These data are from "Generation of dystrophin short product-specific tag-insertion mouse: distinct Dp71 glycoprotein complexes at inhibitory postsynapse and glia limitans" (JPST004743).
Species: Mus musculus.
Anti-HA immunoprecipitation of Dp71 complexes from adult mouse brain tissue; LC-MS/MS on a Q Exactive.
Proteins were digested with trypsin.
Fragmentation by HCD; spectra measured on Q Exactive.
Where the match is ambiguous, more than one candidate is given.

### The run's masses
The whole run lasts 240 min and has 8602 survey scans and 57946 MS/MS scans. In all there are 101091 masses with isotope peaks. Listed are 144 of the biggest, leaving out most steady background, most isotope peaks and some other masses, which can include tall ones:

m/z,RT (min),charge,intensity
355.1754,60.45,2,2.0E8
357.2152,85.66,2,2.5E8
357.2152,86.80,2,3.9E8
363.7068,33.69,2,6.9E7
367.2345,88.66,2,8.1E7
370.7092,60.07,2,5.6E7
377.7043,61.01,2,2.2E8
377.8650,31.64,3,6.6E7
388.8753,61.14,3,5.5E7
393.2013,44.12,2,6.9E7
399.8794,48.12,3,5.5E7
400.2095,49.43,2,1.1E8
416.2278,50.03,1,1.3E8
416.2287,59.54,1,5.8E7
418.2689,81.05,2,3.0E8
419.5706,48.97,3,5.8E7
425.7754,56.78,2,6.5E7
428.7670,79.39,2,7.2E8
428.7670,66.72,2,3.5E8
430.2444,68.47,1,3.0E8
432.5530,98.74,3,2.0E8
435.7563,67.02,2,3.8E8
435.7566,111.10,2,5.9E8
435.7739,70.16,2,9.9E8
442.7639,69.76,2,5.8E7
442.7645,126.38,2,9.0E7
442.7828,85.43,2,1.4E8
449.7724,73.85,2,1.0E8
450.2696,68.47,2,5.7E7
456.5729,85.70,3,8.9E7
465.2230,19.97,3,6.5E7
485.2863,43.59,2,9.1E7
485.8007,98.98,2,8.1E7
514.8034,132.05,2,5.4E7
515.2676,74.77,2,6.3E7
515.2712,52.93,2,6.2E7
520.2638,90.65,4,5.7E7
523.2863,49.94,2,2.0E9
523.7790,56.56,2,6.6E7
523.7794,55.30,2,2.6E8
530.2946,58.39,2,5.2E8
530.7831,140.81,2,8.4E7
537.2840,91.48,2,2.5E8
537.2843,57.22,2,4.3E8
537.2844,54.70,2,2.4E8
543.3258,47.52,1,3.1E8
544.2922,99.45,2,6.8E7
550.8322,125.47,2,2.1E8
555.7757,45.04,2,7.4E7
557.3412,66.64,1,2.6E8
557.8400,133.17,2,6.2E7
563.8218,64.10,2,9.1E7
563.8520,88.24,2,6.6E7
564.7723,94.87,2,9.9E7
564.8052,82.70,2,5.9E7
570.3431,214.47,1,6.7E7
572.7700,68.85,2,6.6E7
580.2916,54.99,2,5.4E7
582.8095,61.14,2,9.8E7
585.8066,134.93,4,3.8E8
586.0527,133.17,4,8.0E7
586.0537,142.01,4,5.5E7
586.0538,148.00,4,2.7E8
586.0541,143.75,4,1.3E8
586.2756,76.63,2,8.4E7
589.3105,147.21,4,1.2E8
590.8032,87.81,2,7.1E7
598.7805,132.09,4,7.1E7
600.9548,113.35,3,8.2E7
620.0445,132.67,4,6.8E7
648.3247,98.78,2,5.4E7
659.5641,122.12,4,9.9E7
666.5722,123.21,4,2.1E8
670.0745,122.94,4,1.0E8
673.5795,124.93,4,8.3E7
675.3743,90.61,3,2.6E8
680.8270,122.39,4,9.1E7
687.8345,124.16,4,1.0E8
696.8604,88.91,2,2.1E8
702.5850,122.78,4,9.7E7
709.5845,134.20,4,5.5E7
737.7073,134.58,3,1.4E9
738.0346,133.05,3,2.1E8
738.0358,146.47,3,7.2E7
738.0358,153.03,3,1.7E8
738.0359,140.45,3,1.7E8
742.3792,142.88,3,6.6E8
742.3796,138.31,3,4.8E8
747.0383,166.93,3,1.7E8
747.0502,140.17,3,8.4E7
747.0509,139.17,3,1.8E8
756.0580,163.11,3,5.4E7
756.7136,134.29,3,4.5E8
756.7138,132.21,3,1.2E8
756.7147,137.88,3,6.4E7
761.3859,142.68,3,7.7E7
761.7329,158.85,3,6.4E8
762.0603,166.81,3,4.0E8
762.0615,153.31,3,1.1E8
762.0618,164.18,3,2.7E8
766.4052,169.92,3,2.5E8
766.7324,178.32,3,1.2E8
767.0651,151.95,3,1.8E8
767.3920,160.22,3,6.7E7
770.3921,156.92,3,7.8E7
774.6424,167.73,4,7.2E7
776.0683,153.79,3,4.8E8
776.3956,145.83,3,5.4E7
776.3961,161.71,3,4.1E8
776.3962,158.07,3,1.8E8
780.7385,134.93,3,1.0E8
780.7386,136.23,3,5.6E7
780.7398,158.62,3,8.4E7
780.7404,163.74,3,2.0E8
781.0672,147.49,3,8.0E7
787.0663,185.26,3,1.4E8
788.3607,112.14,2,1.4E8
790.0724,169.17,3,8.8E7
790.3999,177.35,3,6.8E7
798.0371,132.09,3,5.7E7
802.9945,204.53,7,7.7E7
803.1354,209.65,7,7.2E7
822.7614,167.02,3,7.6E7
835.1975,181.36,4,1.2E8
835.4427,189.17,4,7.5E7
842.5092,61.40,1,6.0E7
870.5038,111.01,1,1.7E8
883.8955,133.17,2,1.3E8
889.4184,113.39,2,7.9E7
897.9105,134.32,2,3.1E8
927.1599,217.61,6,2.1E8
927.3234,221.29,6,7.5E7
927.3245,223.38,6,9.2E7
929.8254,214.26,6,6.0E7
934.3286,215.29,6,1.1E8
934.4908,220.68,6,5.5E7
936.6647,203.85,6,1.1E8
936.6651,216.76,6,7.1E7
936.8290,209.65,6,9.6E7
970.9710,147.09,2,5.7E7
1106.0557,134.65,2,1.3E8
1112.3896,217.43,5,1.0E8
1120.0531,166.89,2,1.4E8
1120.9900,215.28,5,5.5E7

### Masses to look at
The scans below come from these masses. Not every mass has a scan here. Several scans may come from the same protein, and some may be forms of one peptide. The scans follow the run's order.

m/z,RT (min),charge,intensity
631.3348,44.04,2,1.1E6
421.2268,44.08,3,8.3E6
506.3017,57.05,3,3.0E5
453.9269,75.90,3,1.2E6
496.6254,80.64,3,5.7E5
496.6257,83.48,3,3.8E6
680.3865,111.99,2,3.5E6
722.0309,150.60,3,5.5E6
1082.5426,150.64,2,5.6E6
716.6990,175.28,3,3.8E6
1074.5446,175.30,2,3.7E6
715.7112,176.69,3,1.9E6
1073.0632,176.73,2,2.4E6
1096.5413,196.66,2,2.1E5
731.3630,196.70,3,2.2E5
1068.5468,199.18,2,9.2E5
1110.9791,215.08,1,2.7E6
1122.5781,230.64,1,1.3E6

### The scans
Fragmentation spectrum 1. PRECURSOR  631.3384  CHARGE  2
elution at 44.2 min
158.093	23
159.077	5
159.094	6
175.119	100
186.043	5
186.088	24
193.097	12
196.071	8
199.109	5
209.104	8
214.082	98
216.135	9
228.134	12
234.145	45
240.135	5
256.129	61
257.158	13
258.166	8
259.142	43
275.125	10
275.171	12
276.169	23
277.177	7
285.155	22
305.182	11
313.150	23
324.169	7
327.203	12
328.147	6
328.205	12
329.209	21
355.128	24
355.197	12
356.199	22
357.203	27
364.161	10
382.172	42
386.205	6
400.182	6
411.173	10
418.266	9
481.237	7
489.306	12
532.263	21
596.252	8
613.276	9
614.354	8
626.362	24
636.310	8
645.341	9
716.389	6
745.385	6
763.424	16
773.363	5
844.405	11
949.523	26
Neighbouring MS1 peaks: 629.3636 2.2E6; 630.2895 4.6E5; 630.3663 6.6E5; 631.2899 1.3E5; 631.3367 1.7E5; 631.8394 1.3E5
Proposed sequence: [+27.9949]-NAVSVHHALASK - highly likely
Protein: PH and SEC7 domain-containing protein 3 (Psd3, Q2PFD7)
Ions assigned: AS internal = 159.077; a2 = 186.088; b2-H2O = 196.071; HA internal = 209.104; b2 = 214.082; y2-H2O = 216.135; y2 = 234.145; HH internal = 275.125; a3 = 285.155; y3 = 305.182; b3 = 313.150; SVH internal = 324.169; b4-H2O = 382.172; b4 = 400.182; y4 = 418.266; b5-H2O = 481.237; y5 = 489.306; y6 = 626.362; b6 = 636.310; y7 = 763.424; b7 = 773.363; b8 = 844.405; y9 = 949.523

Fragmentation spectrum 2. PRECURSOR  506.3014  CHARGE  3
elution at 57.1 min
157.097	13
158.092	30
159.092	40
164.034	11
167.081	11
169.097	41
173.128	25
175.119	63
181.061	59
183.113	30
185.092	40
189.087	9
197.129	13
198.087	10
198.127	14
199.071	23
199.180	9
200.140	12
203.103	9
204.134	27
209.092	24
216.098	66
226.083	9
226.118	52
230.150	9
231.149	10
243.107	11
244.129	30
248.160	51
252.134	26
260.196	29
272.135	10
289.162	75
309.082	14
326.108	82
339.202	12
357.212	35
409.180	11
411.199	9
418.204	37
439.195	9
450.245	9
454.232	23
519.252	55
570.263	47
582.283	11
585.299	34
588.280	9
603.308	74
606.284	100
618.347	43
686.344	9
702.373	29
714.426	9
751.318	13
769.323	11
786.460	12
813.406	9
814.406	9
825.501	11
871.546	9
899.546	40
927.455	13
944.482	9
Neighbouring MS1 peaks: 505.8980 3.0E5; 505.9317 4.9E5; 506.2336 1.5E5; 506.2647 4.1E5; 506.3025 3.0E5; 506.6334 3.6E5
Proposed sequence: no peptide assigned

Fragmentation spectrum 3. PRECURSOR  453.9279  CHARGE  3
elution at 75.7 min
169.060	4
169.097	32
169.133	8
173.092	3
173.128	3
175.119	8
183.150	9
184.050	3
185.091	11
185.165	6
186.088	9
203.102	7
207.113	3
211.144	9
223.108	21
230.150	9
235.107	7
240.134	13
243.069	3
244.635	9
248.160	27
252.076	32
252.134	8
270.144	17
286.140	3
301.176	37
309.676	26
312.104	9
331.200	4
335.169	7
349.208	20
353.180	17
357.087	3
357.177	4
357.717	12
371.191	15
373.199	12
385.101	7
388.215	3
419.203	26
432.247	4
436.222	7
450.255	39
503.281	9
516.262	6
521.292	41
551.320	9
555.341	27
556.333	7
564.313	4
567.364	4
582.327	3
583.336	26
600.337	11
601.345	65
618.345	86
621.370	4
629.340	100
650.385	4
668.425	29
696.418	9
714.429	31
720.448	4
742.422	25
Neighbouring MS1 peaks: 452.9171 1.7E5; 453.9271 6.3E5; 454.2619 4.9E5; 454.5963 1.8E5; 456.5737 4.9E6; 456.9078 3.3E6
Proposed sequence: [+27.9949]-FSRPLLPATTTK - about even; or FS[+27.9949]RPLLPATTTK - less likely
Positional isomers that this scan does not fully resolve.
Protein: PH and SEC7 domain-containing protein 3 (Psd3, Q2PFD7), if the peptide is right
Ions assigned, assuming the first: PA internal = 169.097; AT internal = 173.092; PL-CO internal = 183.150; TT-H2O internal = 185.091; TT internal = 203.102; PL internal = 211.144; y2-H2O = 230.150; a2 = 235.107; y2 = 248.160; PAT-H2O internal = 252.134; PAT internal = 270.144; y6^2 = 309.676; y3-H2O = 331.200; y3 = 349.208; PATT internal = 371.191; b3 = 419.203; y4-H2O = 432.247; y4 = 450.255; y5-H2O = 503.281; y5 = 521.292; y6-H2O = 600.337; a5 = 601.345; y6 = 618.345; b5 = 629.340; a6 = 714.429; b6 = 742.422

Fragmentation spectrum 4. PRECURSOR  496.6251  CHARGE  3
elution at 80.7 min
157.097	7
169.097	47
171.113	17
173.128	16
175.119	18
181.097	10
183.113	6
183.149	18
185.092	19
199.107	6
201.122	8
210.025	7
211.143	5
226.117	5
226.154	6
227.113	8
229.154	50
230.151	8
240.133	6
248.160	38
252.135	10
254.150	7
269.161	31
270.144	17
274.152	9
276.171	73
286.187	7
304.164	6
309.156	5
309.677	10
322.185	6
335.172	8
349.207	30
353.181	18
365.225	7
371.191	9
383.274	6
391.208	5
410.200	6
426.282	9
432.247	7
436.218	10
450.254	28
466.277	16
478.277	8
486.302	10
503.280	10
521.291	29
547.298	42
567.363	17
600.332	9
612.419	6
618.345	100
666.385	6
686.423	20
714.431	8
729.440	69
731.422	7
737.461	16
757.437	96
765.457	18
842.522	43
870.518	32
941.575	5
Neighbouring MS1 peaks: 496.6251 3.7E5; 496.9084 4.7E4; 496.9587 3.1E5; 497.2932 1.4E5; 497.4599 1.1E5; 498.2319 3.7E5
Proposed sequence: [+27.9949]-KFSRPLLPATTTK - more likely than not; or K[+27.9949]FSRPLLPATTTK - less likely
Positional isomers that this scan does not fully resolve.
Protein: PH and SEC7 domain-containing protein 3 (Psd3, Q2PFD7)
Ions assigned, assuming the first: b1 = 157.097; PA internal = 169.097; PL-CO internal = 183.149; PL internal = 211.143; y2-H2O = 230.151; y2 = 248.160; PAT-H2O internal = 252.135; PAT internal = 270.144; b4^2 = 274.152; a2 = 276.171; b2 = 304.164; y6^2 = 309.677; y3 = 349.207; PATT internal = 371.191; FSR internal = 391.208; y4-H2O = 432.247; y4 = 450.254; y5-H2O = 503.280; y5 = 521.291; b4 = 547.298; y6-H2O = 600.332; y6 = 618.345; y12^2 = 666.385; a6 = 729.440; y7 = 731.422; b6 = 757.437; a7 = 842.522; b7 = 870.518; y9 = 941.575

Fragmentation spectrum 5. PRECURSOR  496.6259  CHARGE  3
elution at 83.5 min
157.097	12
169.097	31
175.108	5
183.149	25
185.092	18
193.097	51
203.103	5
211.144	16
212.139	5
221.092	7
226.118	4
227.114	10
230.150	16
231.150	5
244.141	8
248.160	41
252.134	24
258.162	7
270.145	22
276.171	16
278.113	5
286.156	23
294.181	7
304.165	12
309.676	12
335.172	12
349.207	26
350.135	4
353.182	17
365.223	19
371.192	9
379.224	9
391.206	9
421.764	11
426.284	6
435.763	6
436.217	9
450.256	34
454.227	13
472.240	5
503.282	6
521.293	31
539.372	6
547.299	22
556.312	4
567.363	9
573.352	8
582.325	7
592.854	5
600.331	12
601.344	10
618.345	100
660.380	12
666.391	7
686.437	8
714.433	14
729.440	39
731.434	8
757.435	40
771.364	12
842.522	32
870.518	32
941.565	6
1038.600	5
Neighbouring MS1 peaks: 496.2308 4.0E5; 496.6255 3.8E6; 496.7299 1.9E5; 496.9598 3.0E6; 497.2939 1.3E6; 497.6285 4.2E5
Proposed sequence: [+27.9949]-KFSRPLLPATTTK - highly likely
Protein: PH and SEC7 domain-containing protein 3 (Psd3, Q2PFD7)
Ions assigned: b1 = 157.097; PA internal = 169.097; y3^2 = 175.108; PL-CO internal = 183.149; TT-H2O internal = 185.092; TT internal = 203.103; PL internal = 211.144; y2-H2O = 230.150; SR internal = 244.141; y2 = 248.160; PAT-H2O internal = 252.134; PAT internal = 270.145; a2 = 276.171; b2-H2O = 286.156; b2 = 304.165; y6^2 = 309.676; y3 = 349.207; PATT internal = 371.192; b6^2 = 379.224; FSR internal = 391.206; b7^2 = 435.763; y4 = 450.256; PATTT internal = 472.240; y5-H2O = 503.282; y5 = 521.293; b4 = 547.299; y11^2 = 592.854; y6-H2O = 600.331; y6 = 618.345; y12^2 = 666.391; a6 = 729.440; y7 = 731.434; b6 = 757.435; a7 = 842.522; b7 = 870.518; y9 = 941.565; b9 = 1038.600

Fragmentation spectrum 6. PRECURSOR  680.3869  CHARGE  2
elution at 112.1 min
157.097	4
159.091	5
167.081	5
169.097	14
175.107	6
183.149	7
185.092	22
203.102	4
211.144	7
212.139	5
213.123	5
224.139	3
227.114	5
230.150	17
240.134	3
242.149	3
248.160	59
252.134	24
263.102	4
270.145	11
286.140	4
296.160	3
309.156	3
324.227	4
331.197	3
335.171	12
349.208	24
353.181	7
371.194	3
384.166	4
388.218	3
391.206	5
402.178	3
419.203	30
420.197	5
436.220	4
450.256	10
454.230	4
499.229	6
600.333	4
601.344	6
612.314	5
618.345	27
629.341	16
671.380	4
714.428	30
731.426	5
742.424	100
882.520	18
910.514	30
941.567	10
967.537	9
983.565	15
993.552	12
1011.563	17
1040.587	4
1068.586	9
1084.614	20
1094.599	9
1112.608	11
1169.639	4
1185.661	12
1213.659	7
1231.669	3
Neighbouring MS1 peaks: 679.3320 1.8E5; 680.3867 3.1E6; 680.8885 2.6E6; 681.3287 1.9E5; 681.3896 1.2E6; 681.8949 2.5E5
Against scan 5, this peptide measures about 128.10 Da lighter. The peaks in common include that scan's y2, y3, y4, y6, y7 and y9. Moved by the same mass: scan 5's b4 to 419.203 (b3 here), b6 to 629.341 (b5 here), b7 to 742.424 (b6 here), b9 to 910.514 (b8 here).
Proposed sequence: [+27.9949]-FSRPLLPATTTK - more likely than not; or FS[+27.9949]RPLLPATTTK - less likely
Positional isomers that this scan does not fully resolve.
Protein: PH and SEC7 domain-containing protein 3 (Psd3, Q2PFD7)
Ions assigned, assuming the first: PA internal = 169.097; TT-CO internal = 175.107; PL-CO internal = 183.149; TT-H2O internal = 185.092; TT internal = 203.102; PL internal = 211.144; y2-H2O = 230.150; y2 = 248.160; PAT-H2O internal = 252.134; b2 = 263.102; PAT internal = 270.145; PLL internal = 324.227; y3-H2O = 331.197; y3 = 349.208; PATT internal = 371.194; a3 = 391.206; b3-NH3 = 402.178; b3 = 419.203; y4 = 450.256; b4-NH3 = 499.229; y6-H2O = 600.333; a5 = 601.344; b5-NH3 = 612.314; y6 = 618.345; b5 = 629.341; p-H2O^2 = 671.380; a6 = 714.428; y7 = 731.426; b6 = 742.424; a8 = 882.520; b8 = 910.514; y9 = 941.567; a9 = 983.565; b9-H2O = 993.552; b9 = 1011.563; a10 = 1084.614; b10-H2O = 1094.599; b10 = 1112.608; a11 = 1185.661; b11 = 1213.659

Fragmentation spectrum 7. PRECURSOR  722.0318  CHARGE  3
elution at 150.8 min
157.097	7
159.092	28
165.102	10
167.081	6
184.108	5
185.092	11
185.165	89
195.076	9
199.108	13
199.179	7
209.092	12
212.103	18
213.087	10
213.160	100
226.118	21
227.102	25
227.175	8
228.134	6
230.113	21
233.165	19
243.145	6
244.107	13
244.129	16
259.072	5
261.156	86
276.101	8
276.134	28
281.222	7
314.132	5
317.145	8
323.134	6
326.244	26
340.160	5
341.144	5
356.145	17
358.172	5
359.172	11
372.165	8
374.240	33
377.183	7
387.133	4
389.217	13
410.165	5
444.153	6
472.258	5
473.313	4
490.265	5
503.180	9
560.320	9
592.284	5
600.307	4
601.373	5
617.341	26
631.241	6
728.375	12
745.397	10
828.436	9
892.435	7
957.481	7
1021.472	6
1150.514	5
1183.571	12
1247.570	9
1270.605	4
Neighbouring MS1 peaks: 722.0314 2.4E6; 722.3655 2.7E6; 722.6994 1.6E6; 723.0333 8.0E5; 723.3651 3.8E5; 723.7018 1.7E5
Proposed sequence: VLLFQTQSPEEM[+15.9949]QGWINK - almost certain
Protein: PH and SEC7 domain-containing protein 3 (Psd3, Q2PFD7)
Ions assigned: SP-CO internal = 157.097; immonium W = 159.092; SP-H2O internal = 167.081; SP internal = 185.092; a2 = 185.165; PE-CO internal = 199.108; LL-CO internal = 199.179; PE-H2O internal = 209.092; QT-H2O internal = 212.103; b2 = 213.160; PE internal = 227.102; LL internal = 227.175; IN internal = 228.134; QT internal = 230.113; y2-H2O = 243.145; GW internal = 244.107; y2-NH3 = 244.129; y2 = 261.156; M[+15.9949]Q internal = 276.101; FQ internal = 276.134; SPE internal = 314.132; TQS internal = 317.145; b3 = 326.244; QTQ-H2O internal = 340.160; PEE internal = 356.145; QTQ internal = 358.172; FQT-H2O internal = 359.172; QGW internal = 372.165; y3 = 374.240; FQT internal = 377.183; LFQ internal = 389.217; b4 = 473.313; LFQT internal = 490.265; PEEM[+15.9949] internal = 503.180; y4 = 560.320; y5-NH3 = 600.307; b5 = 601.373; y5 = 617.341; PEEM[+15.9949]Q internal = 631.241; y6-NH3 = 728.375; y6 = 745.397; y7-CH4SO = 828.436; y7 = 892.435; y8-CH4SO = 957.481; y8 = 1021.472; y9 = 1150.514; y10-CH4SO = 1183.571; y10 = 1247.570; y11-CH4SO = 1270.605

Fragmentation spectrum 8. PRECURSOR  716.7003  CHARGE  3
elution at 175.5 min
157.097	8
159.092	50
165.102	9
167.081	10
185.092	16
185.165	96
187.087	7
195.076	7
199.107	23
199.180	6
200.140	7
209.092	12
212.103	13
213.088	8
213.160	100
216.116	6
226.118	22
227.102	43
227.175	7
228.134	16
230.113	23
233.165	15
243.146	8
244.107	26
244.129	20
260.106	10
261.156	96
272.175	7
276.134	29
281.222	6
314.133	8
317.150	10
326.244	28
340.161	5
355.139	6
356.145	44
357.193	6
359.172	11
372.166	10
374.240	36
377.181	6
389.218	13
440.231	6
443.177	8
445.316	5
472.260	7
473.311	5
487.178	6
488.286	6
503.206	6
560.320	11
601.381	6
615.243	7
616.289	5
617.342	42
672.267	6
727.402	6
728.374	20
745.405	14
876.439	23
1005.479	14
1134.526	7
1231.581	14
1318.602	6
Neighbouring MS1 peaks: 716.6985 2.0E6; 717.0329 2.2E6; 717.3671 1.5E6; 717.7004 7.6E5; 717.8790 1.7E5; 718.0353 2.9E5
Compared with scan 7, this peptide measures about 15.99 Da lighter. Shared peaks include scan 7's b2, b3, b4, y2, y3, y4, y5 and y6. Shifted by that mass: scan 7's y7 to 876.439, y8 to 1005.479, y9 to 1134.526, y10 to 1231.581.
Proposed sequence: VLLFQTQSPEEMQGWINK - almost certain
Protein: PH and SEC7 domain-containing protein 3 (Psd3, Q2PFD7)
Ions assigned: SP-CO internal = 157.097; immonium W = 159.092; SP-H2O internal = 167.081; SP internal = 185.092; a2 = 185.165; PE-CO internal = 199.107; LL-CO internal = 199.180; IN-CO internal = 200.140; PE-H2O internal = 209.092; QT-H2O internal = 212.103; b2 = 213.160; PE internal = 227.102; LL internal = 227.175; IN internal = 228.134; QT internal = 230.113; y2-H2O = 243.146; GW internal = 244.107; y2-NH3 = 244.129; MQ internal = 260.106; y2 = 261.156; FQ internal = 276.134; SPE internal = 314.133; b3 = 326.244; PEE internal = 356.145; GWI internal = 357.193; FQT-H2O internal = 359.172; QGW internal = 372.166; y3 = 374.240; FQT internal = 377.181; LFQ internal = 389.218; SPEE internal = 443.177; a4 = 445.316; b4 = 473.311; MQGW internal = 503.206; y4 = 560.320; PEEMQ internal = 615.243; y10^2 = 616.289; y5 = 617.342; PEEMQG internal = 672.267; y6-NH3 = 728.374; y6 = 745.405; y7 = 876.439; y8 = 1005.479; y9 = 1134.526; y10 = 1231.581; y11 = 1318.602

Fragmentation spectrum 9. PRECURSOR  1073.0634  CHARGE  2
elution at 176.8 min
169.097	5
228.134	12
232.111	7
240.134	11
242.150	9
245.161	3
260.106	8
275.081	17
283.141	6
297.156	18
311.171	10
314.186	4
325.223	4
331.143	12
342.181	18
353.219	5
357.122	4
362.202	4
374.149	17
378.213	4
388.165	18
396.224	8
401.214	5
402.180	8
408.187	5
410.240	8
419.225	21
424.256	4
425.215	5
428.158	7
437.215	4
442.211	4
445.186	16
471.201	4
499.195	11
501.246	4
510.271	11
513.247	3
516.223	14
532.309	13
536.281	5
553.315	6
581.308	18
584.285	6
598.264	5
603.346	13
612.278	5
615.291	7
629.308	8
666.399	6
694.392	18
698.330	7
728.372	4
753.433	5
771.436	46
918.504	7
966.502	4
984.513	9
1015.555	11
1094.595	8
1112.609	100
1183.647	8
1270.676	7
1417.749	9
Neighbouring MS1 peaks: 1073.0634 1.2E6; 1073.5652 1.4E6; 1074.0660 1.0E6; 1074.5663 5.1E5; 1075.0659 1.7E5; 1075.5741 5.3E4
Proposed sequence: INC[+57.0215]VAAVFSAPPFPAAIGSQK - almost certain
Protein: PH and SEC7 domain-containing protein 3 (Psd3, Q2PFD7)
Ions assigned: AP internal = 169.097; b2 = 228.134; C[+57.0215]V-CO internal = 232.111; PAA internal = 240.134; VAA internal = 242.150; C[+57.0215]V internal = 260.106; NC[+57.0215] internal = 275.081; C[+57.0215]VA internal = 331.143; PPF internal = 342.181; PAAI internal = 353.219; y3 = 362.202; NC[+57.0215]V internal = 374.149; b3 = 388.165; y4-H2O = 401.214; C[+57.0215]VAA internal = 402.180; PAAIG internal = 410.240; y4 = 419.225; NC[+57.0215]VA internal = 445.186; PPFPA internal = 510.271; y5 = 532.309; PPFPAA internal = 581.308; y6 = 603.346; b6-NH3 = 612.278; b6 = 629.308; b7 = 728.372; y8 = 771.436; y9 = 918.504; y10 = 1015.555; y11-H2O = 1094.595; y11 = 1112.609; y12 = 1183.647; y13 = 1270.676; y14 = 1417.749

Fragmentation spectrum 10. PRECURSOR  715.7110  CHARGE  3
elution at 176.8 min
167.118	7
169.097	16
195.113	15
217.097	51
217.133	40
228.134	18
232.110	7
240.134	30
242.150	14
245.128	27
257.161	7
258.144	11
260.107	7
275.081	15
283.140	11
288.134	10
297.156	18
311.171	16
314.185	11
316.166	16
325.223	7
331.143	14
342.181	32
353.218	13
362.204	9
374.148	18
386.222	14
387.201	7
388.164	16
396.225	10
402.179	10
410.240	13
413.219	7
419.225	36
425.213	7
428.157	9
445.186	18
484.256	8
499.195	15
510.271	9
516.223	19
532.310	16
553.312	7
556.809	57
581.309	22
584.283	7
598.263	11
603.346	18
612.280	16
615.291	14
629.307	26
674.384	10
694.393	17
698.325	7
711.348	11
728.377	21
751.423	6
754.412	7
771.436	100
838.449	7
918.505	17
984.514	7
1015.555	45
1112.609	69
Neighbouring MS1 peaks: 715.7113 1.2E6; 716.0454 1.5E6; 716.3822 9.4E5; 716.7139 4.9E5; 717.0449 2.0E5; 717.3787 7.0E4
Same neutral mass as scan 9, in a different charge state and at about the same time. Shared peaks include scan 9's y3, y4, y5, y6, y8, y9, y10 and y11.
Proposed sequence: INC[+57.0215]VAAVFSAPPFPAAIGSQK - almost certain
Protein: PH and SEC7 domain-containing protein 3 (Psd3, Q2PFD7)
Ions assigned: PP-CO internal = 167.118; AP internal = 169.097; PP internal = 195.113; PF-CO internal = 217.133; b2 = 228.134; C[+57.0215]V-CO internal = 232.110; PAA internal = 240.134; VAA internal = 242.150; PF internal = 245.128; y2-H2O = 257.161; y2-NH3 = 258.144; C[+57.0215]V internal = 260.107; NC[+57.0215] internal = 275.081; FPA internal = 316.166; C[+57.0215]VA internal = 331.143; PPF internal = 342.181; PAAI internal = 353.218; y3 = 362.204; NC[+57.0215]V internal = 374.148; y8^2 = 386.222; FPAA internal = 387.201; b3 = 388.164; C[+57.0215]VAA internal = 402.179; PAAIG internal = 410.240; APPF internal = 413.219; y4 = 419.225; NC[+57.0215]VA internal = 445.186; PFPAA internal = 484.256; PPFPA internal = 510.271; y5 = 532.310; y11^2 = 556.809; PPFPAA internal = 581.309; y6 = 603.346; b6-NH3 = 612.280; b6 = 629.307; y7 = 674.384; b7-NH3 = 711.348; b7 = 728.377; y8-NH3 = 754.412; y8 = 771.436; y9 = 918.505; y10 = 1015.555; y11 = 1112.609

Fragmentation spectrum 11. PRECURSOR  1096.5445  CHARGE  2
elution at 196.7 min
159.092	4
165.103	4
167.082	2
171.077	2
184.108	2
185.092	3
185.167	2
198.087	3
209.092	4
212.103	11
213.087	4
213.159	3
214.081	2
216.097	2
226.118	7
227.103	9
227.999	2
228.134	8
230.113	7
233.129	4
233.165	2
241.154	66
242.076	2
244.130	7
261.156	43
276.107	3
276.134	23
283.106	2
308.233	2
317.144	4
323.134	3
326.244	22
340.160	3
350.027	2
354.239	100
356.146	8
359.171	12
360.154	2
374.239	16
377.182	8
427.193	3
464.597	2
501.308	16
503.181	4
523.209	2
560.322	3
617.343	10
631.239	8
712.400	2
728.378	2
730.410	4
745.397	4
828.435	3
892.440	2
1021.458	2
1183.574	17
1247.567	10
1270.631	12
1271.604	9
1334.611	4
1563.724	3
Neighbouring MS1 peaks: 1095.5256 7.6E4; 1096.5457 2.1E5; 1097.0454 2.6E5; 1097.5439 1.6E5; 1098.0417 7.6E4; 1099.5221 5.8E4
Against scan 7, this peptide measures about 28.00 Da heavier. Recurring here: scan 7's y2, y3, y4, y5, y6, y7, y8 and y10. Moved by the same mass: scan 7's b2 to 241.154, b3 to 354.239, b4 to 501.308.
Proposed sequence: [+27.9949]-VLLFQTQSPEEM[+15.9949]QGWINK - highly likely
Protein: PH and SEC7 domain-containing protein 3 (Psd3, Q2PFD7)
Ions assigned: immonium W = 159.092; SP-H2O internal = 167.082; SP internal = 185.092; QS-H2O internal = 198.087; PE-H2O internal = 209.092; QT-H2O internal = 212.103; a2 = 213.159; QS internal = 216.097; PE internal = 227.103; IN internal = 228.134; QT internal = 230.113; b2 = 241.154; y2-NH3 = 244.130; y2 = 261.156; FQ internal = 276.134; TQS internal = 317.144; a3 = 326.244; b3 = 354.239; PEE internal = 356.146; FQT-H2O internal = 359.171; y3 = 374.239; FQT internal = 377.182; b4 = 501.308; PEEM[+15.9949] internal = 503.181; y4 = 560.322; y5 = 617.343; PEEM[+15.9949]Q internal = 631.239; b6-H2O = 712.400; y6-NH3 = 728.378; b6 = 730.410; y6 = 745.397; y7-CH4SO = 828.435; y7 = 892.440; y8 = 1021.458; y10-CH4SO = 1183.574; y10 = 1247.567; y11 = 1334.611; y13 = 1563.724

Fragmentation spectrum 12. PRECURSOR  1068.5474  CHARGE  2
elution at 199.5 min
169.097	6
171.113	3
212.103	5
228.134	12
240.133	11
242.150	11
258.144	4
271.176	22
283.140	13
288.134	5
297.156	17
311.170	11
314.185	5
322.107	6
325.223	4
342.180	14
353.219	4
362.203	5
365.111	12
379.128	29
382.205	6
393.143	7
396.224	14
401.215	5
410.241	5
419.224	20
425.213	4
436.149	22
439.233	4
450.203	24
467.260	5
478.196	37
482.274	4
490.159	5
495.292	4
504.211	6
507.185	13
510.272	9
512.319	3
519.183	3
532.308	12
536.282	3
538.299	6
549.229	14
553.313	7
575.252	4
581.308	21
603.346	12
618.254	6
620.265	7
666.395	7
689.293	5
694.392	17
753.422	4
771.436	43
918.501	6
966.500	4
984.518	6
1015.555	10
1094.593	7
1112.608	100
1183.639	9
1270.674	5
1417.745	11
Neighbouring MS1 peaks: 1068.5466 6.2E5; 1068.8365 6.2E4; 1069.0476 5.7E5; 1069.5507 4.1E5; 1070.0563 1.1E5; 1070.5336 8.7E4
Against scan 10, the neutral mass is about 9.03 Da lighter. Shared peaks include that scan's y3, y4, y5, y6, y8, y9, y10 and y11. Moved by the same mass: scan 10's b3 to 379.128, b6 to 620.265.
Proposed sequence: INC[+47.9847]VAAVFSAPPFPAAIGSQK - highly likely
Protein: PH and SEC7 domain-containing protein 3 (Psd3, Q2PFD7)
Ions assigned: AP internal = 169.097; VA internal = 171.113; b2 = 228.134; PAA internal = 240.133; VAA internal = 242.150; y2-NH3 = 258.144; C[+47.9847]VA internal = 322.107; PPF internal = 342.180; PAAI internal = 353.219; y3 = 362.203; NC[+47.9847]V internal = 365.111; b3 = 379.128; C[+47.9847]VAA internal = 393.143; y4-H2O = 401.215; PAAIG internal = 410.241; y4 = 419.224; NC[+47.9847]VA internal = 436.149; PPFP internal = 439.233; a4 = 450.203; b4 = 478.196; PPFPA internal = 510.272; y5 = 532.308; b5 = 549.229; PPFPAA internal = 581.308; y6 = 603.346; b6 = 620.265; y8-H2O = 753.422; y8 = 771.436; y9 = 918.501; y10 = 1015.555; y11-H2O = 1094.593; y11 = 1112.608; y12 = 1183.639; y13 = 1270.674; y14 = 1417.745

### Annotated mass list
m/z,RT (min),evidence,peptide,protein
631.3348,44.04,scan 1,[+27.9949]-NAVSVHHALASK,Psd3
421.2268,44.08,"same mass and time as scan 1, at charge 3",[+27.9949]-NAVSVHHALASK,Psd3
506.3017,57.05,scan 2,no label,-
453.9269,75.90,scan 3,[+27.9949]-FSRPLLPATTTK (only a guess),"Psd3, if the peptide is right"
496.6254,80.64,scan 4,[+27.9949]-KFSRPLLPATTTK (site uncertain),Psd3
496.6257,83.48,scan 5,[+27.9949]-KFSRPLLPATTTK,Psd3
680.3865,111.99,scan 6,[+27.9949]-FSRPLLPATTTK (site uncertain),Psd3
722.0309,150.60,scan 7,VLLFQTQSPEEM[+15.9949]QGWINK,Psd3
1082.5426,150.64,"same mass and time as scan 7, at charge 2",VLLFQTQSPEEM[+15.9949]QGWINK,Psd3
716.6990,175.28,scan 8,VLLFQTQSPEEMQGWINK,Psd3
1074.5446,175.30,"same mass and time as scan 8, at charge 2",VLLFQTQSPEEMQGWINK,Psd3
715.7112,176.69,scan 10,INC[+57.0215]VAAVFSAPPFPAAIGSQK,Psd3
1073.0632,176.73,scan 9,INC[+57.0215]VAAVFSAPPFPAAIGSQK,Psd3
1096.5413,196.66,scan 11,[+27.9949]-VLLFQTQSPEEM[+15.9949]QGWINK,Psd3
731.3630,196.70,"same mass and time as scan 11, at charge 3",[+27.9949]-VLLFQTQSPEEM[+15.9949]QGWINK,Psd3
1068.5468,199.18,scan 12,INC[+47.9847]VAAVFSAPPFPAAIGSQK,Psd3
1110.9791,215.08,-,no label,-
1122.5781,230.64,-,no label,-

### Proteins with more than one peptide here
- Scans 1, 4, 5, 6, 7, 8, 9, 10, 11 and 12: 5 peptides of PH and SEC7 domain-containing protein 3 (Psd3, Q2PFD7). These scans cover residues 833-844 and 864-915 of its 1037 residues. Scan 3 may belong here too.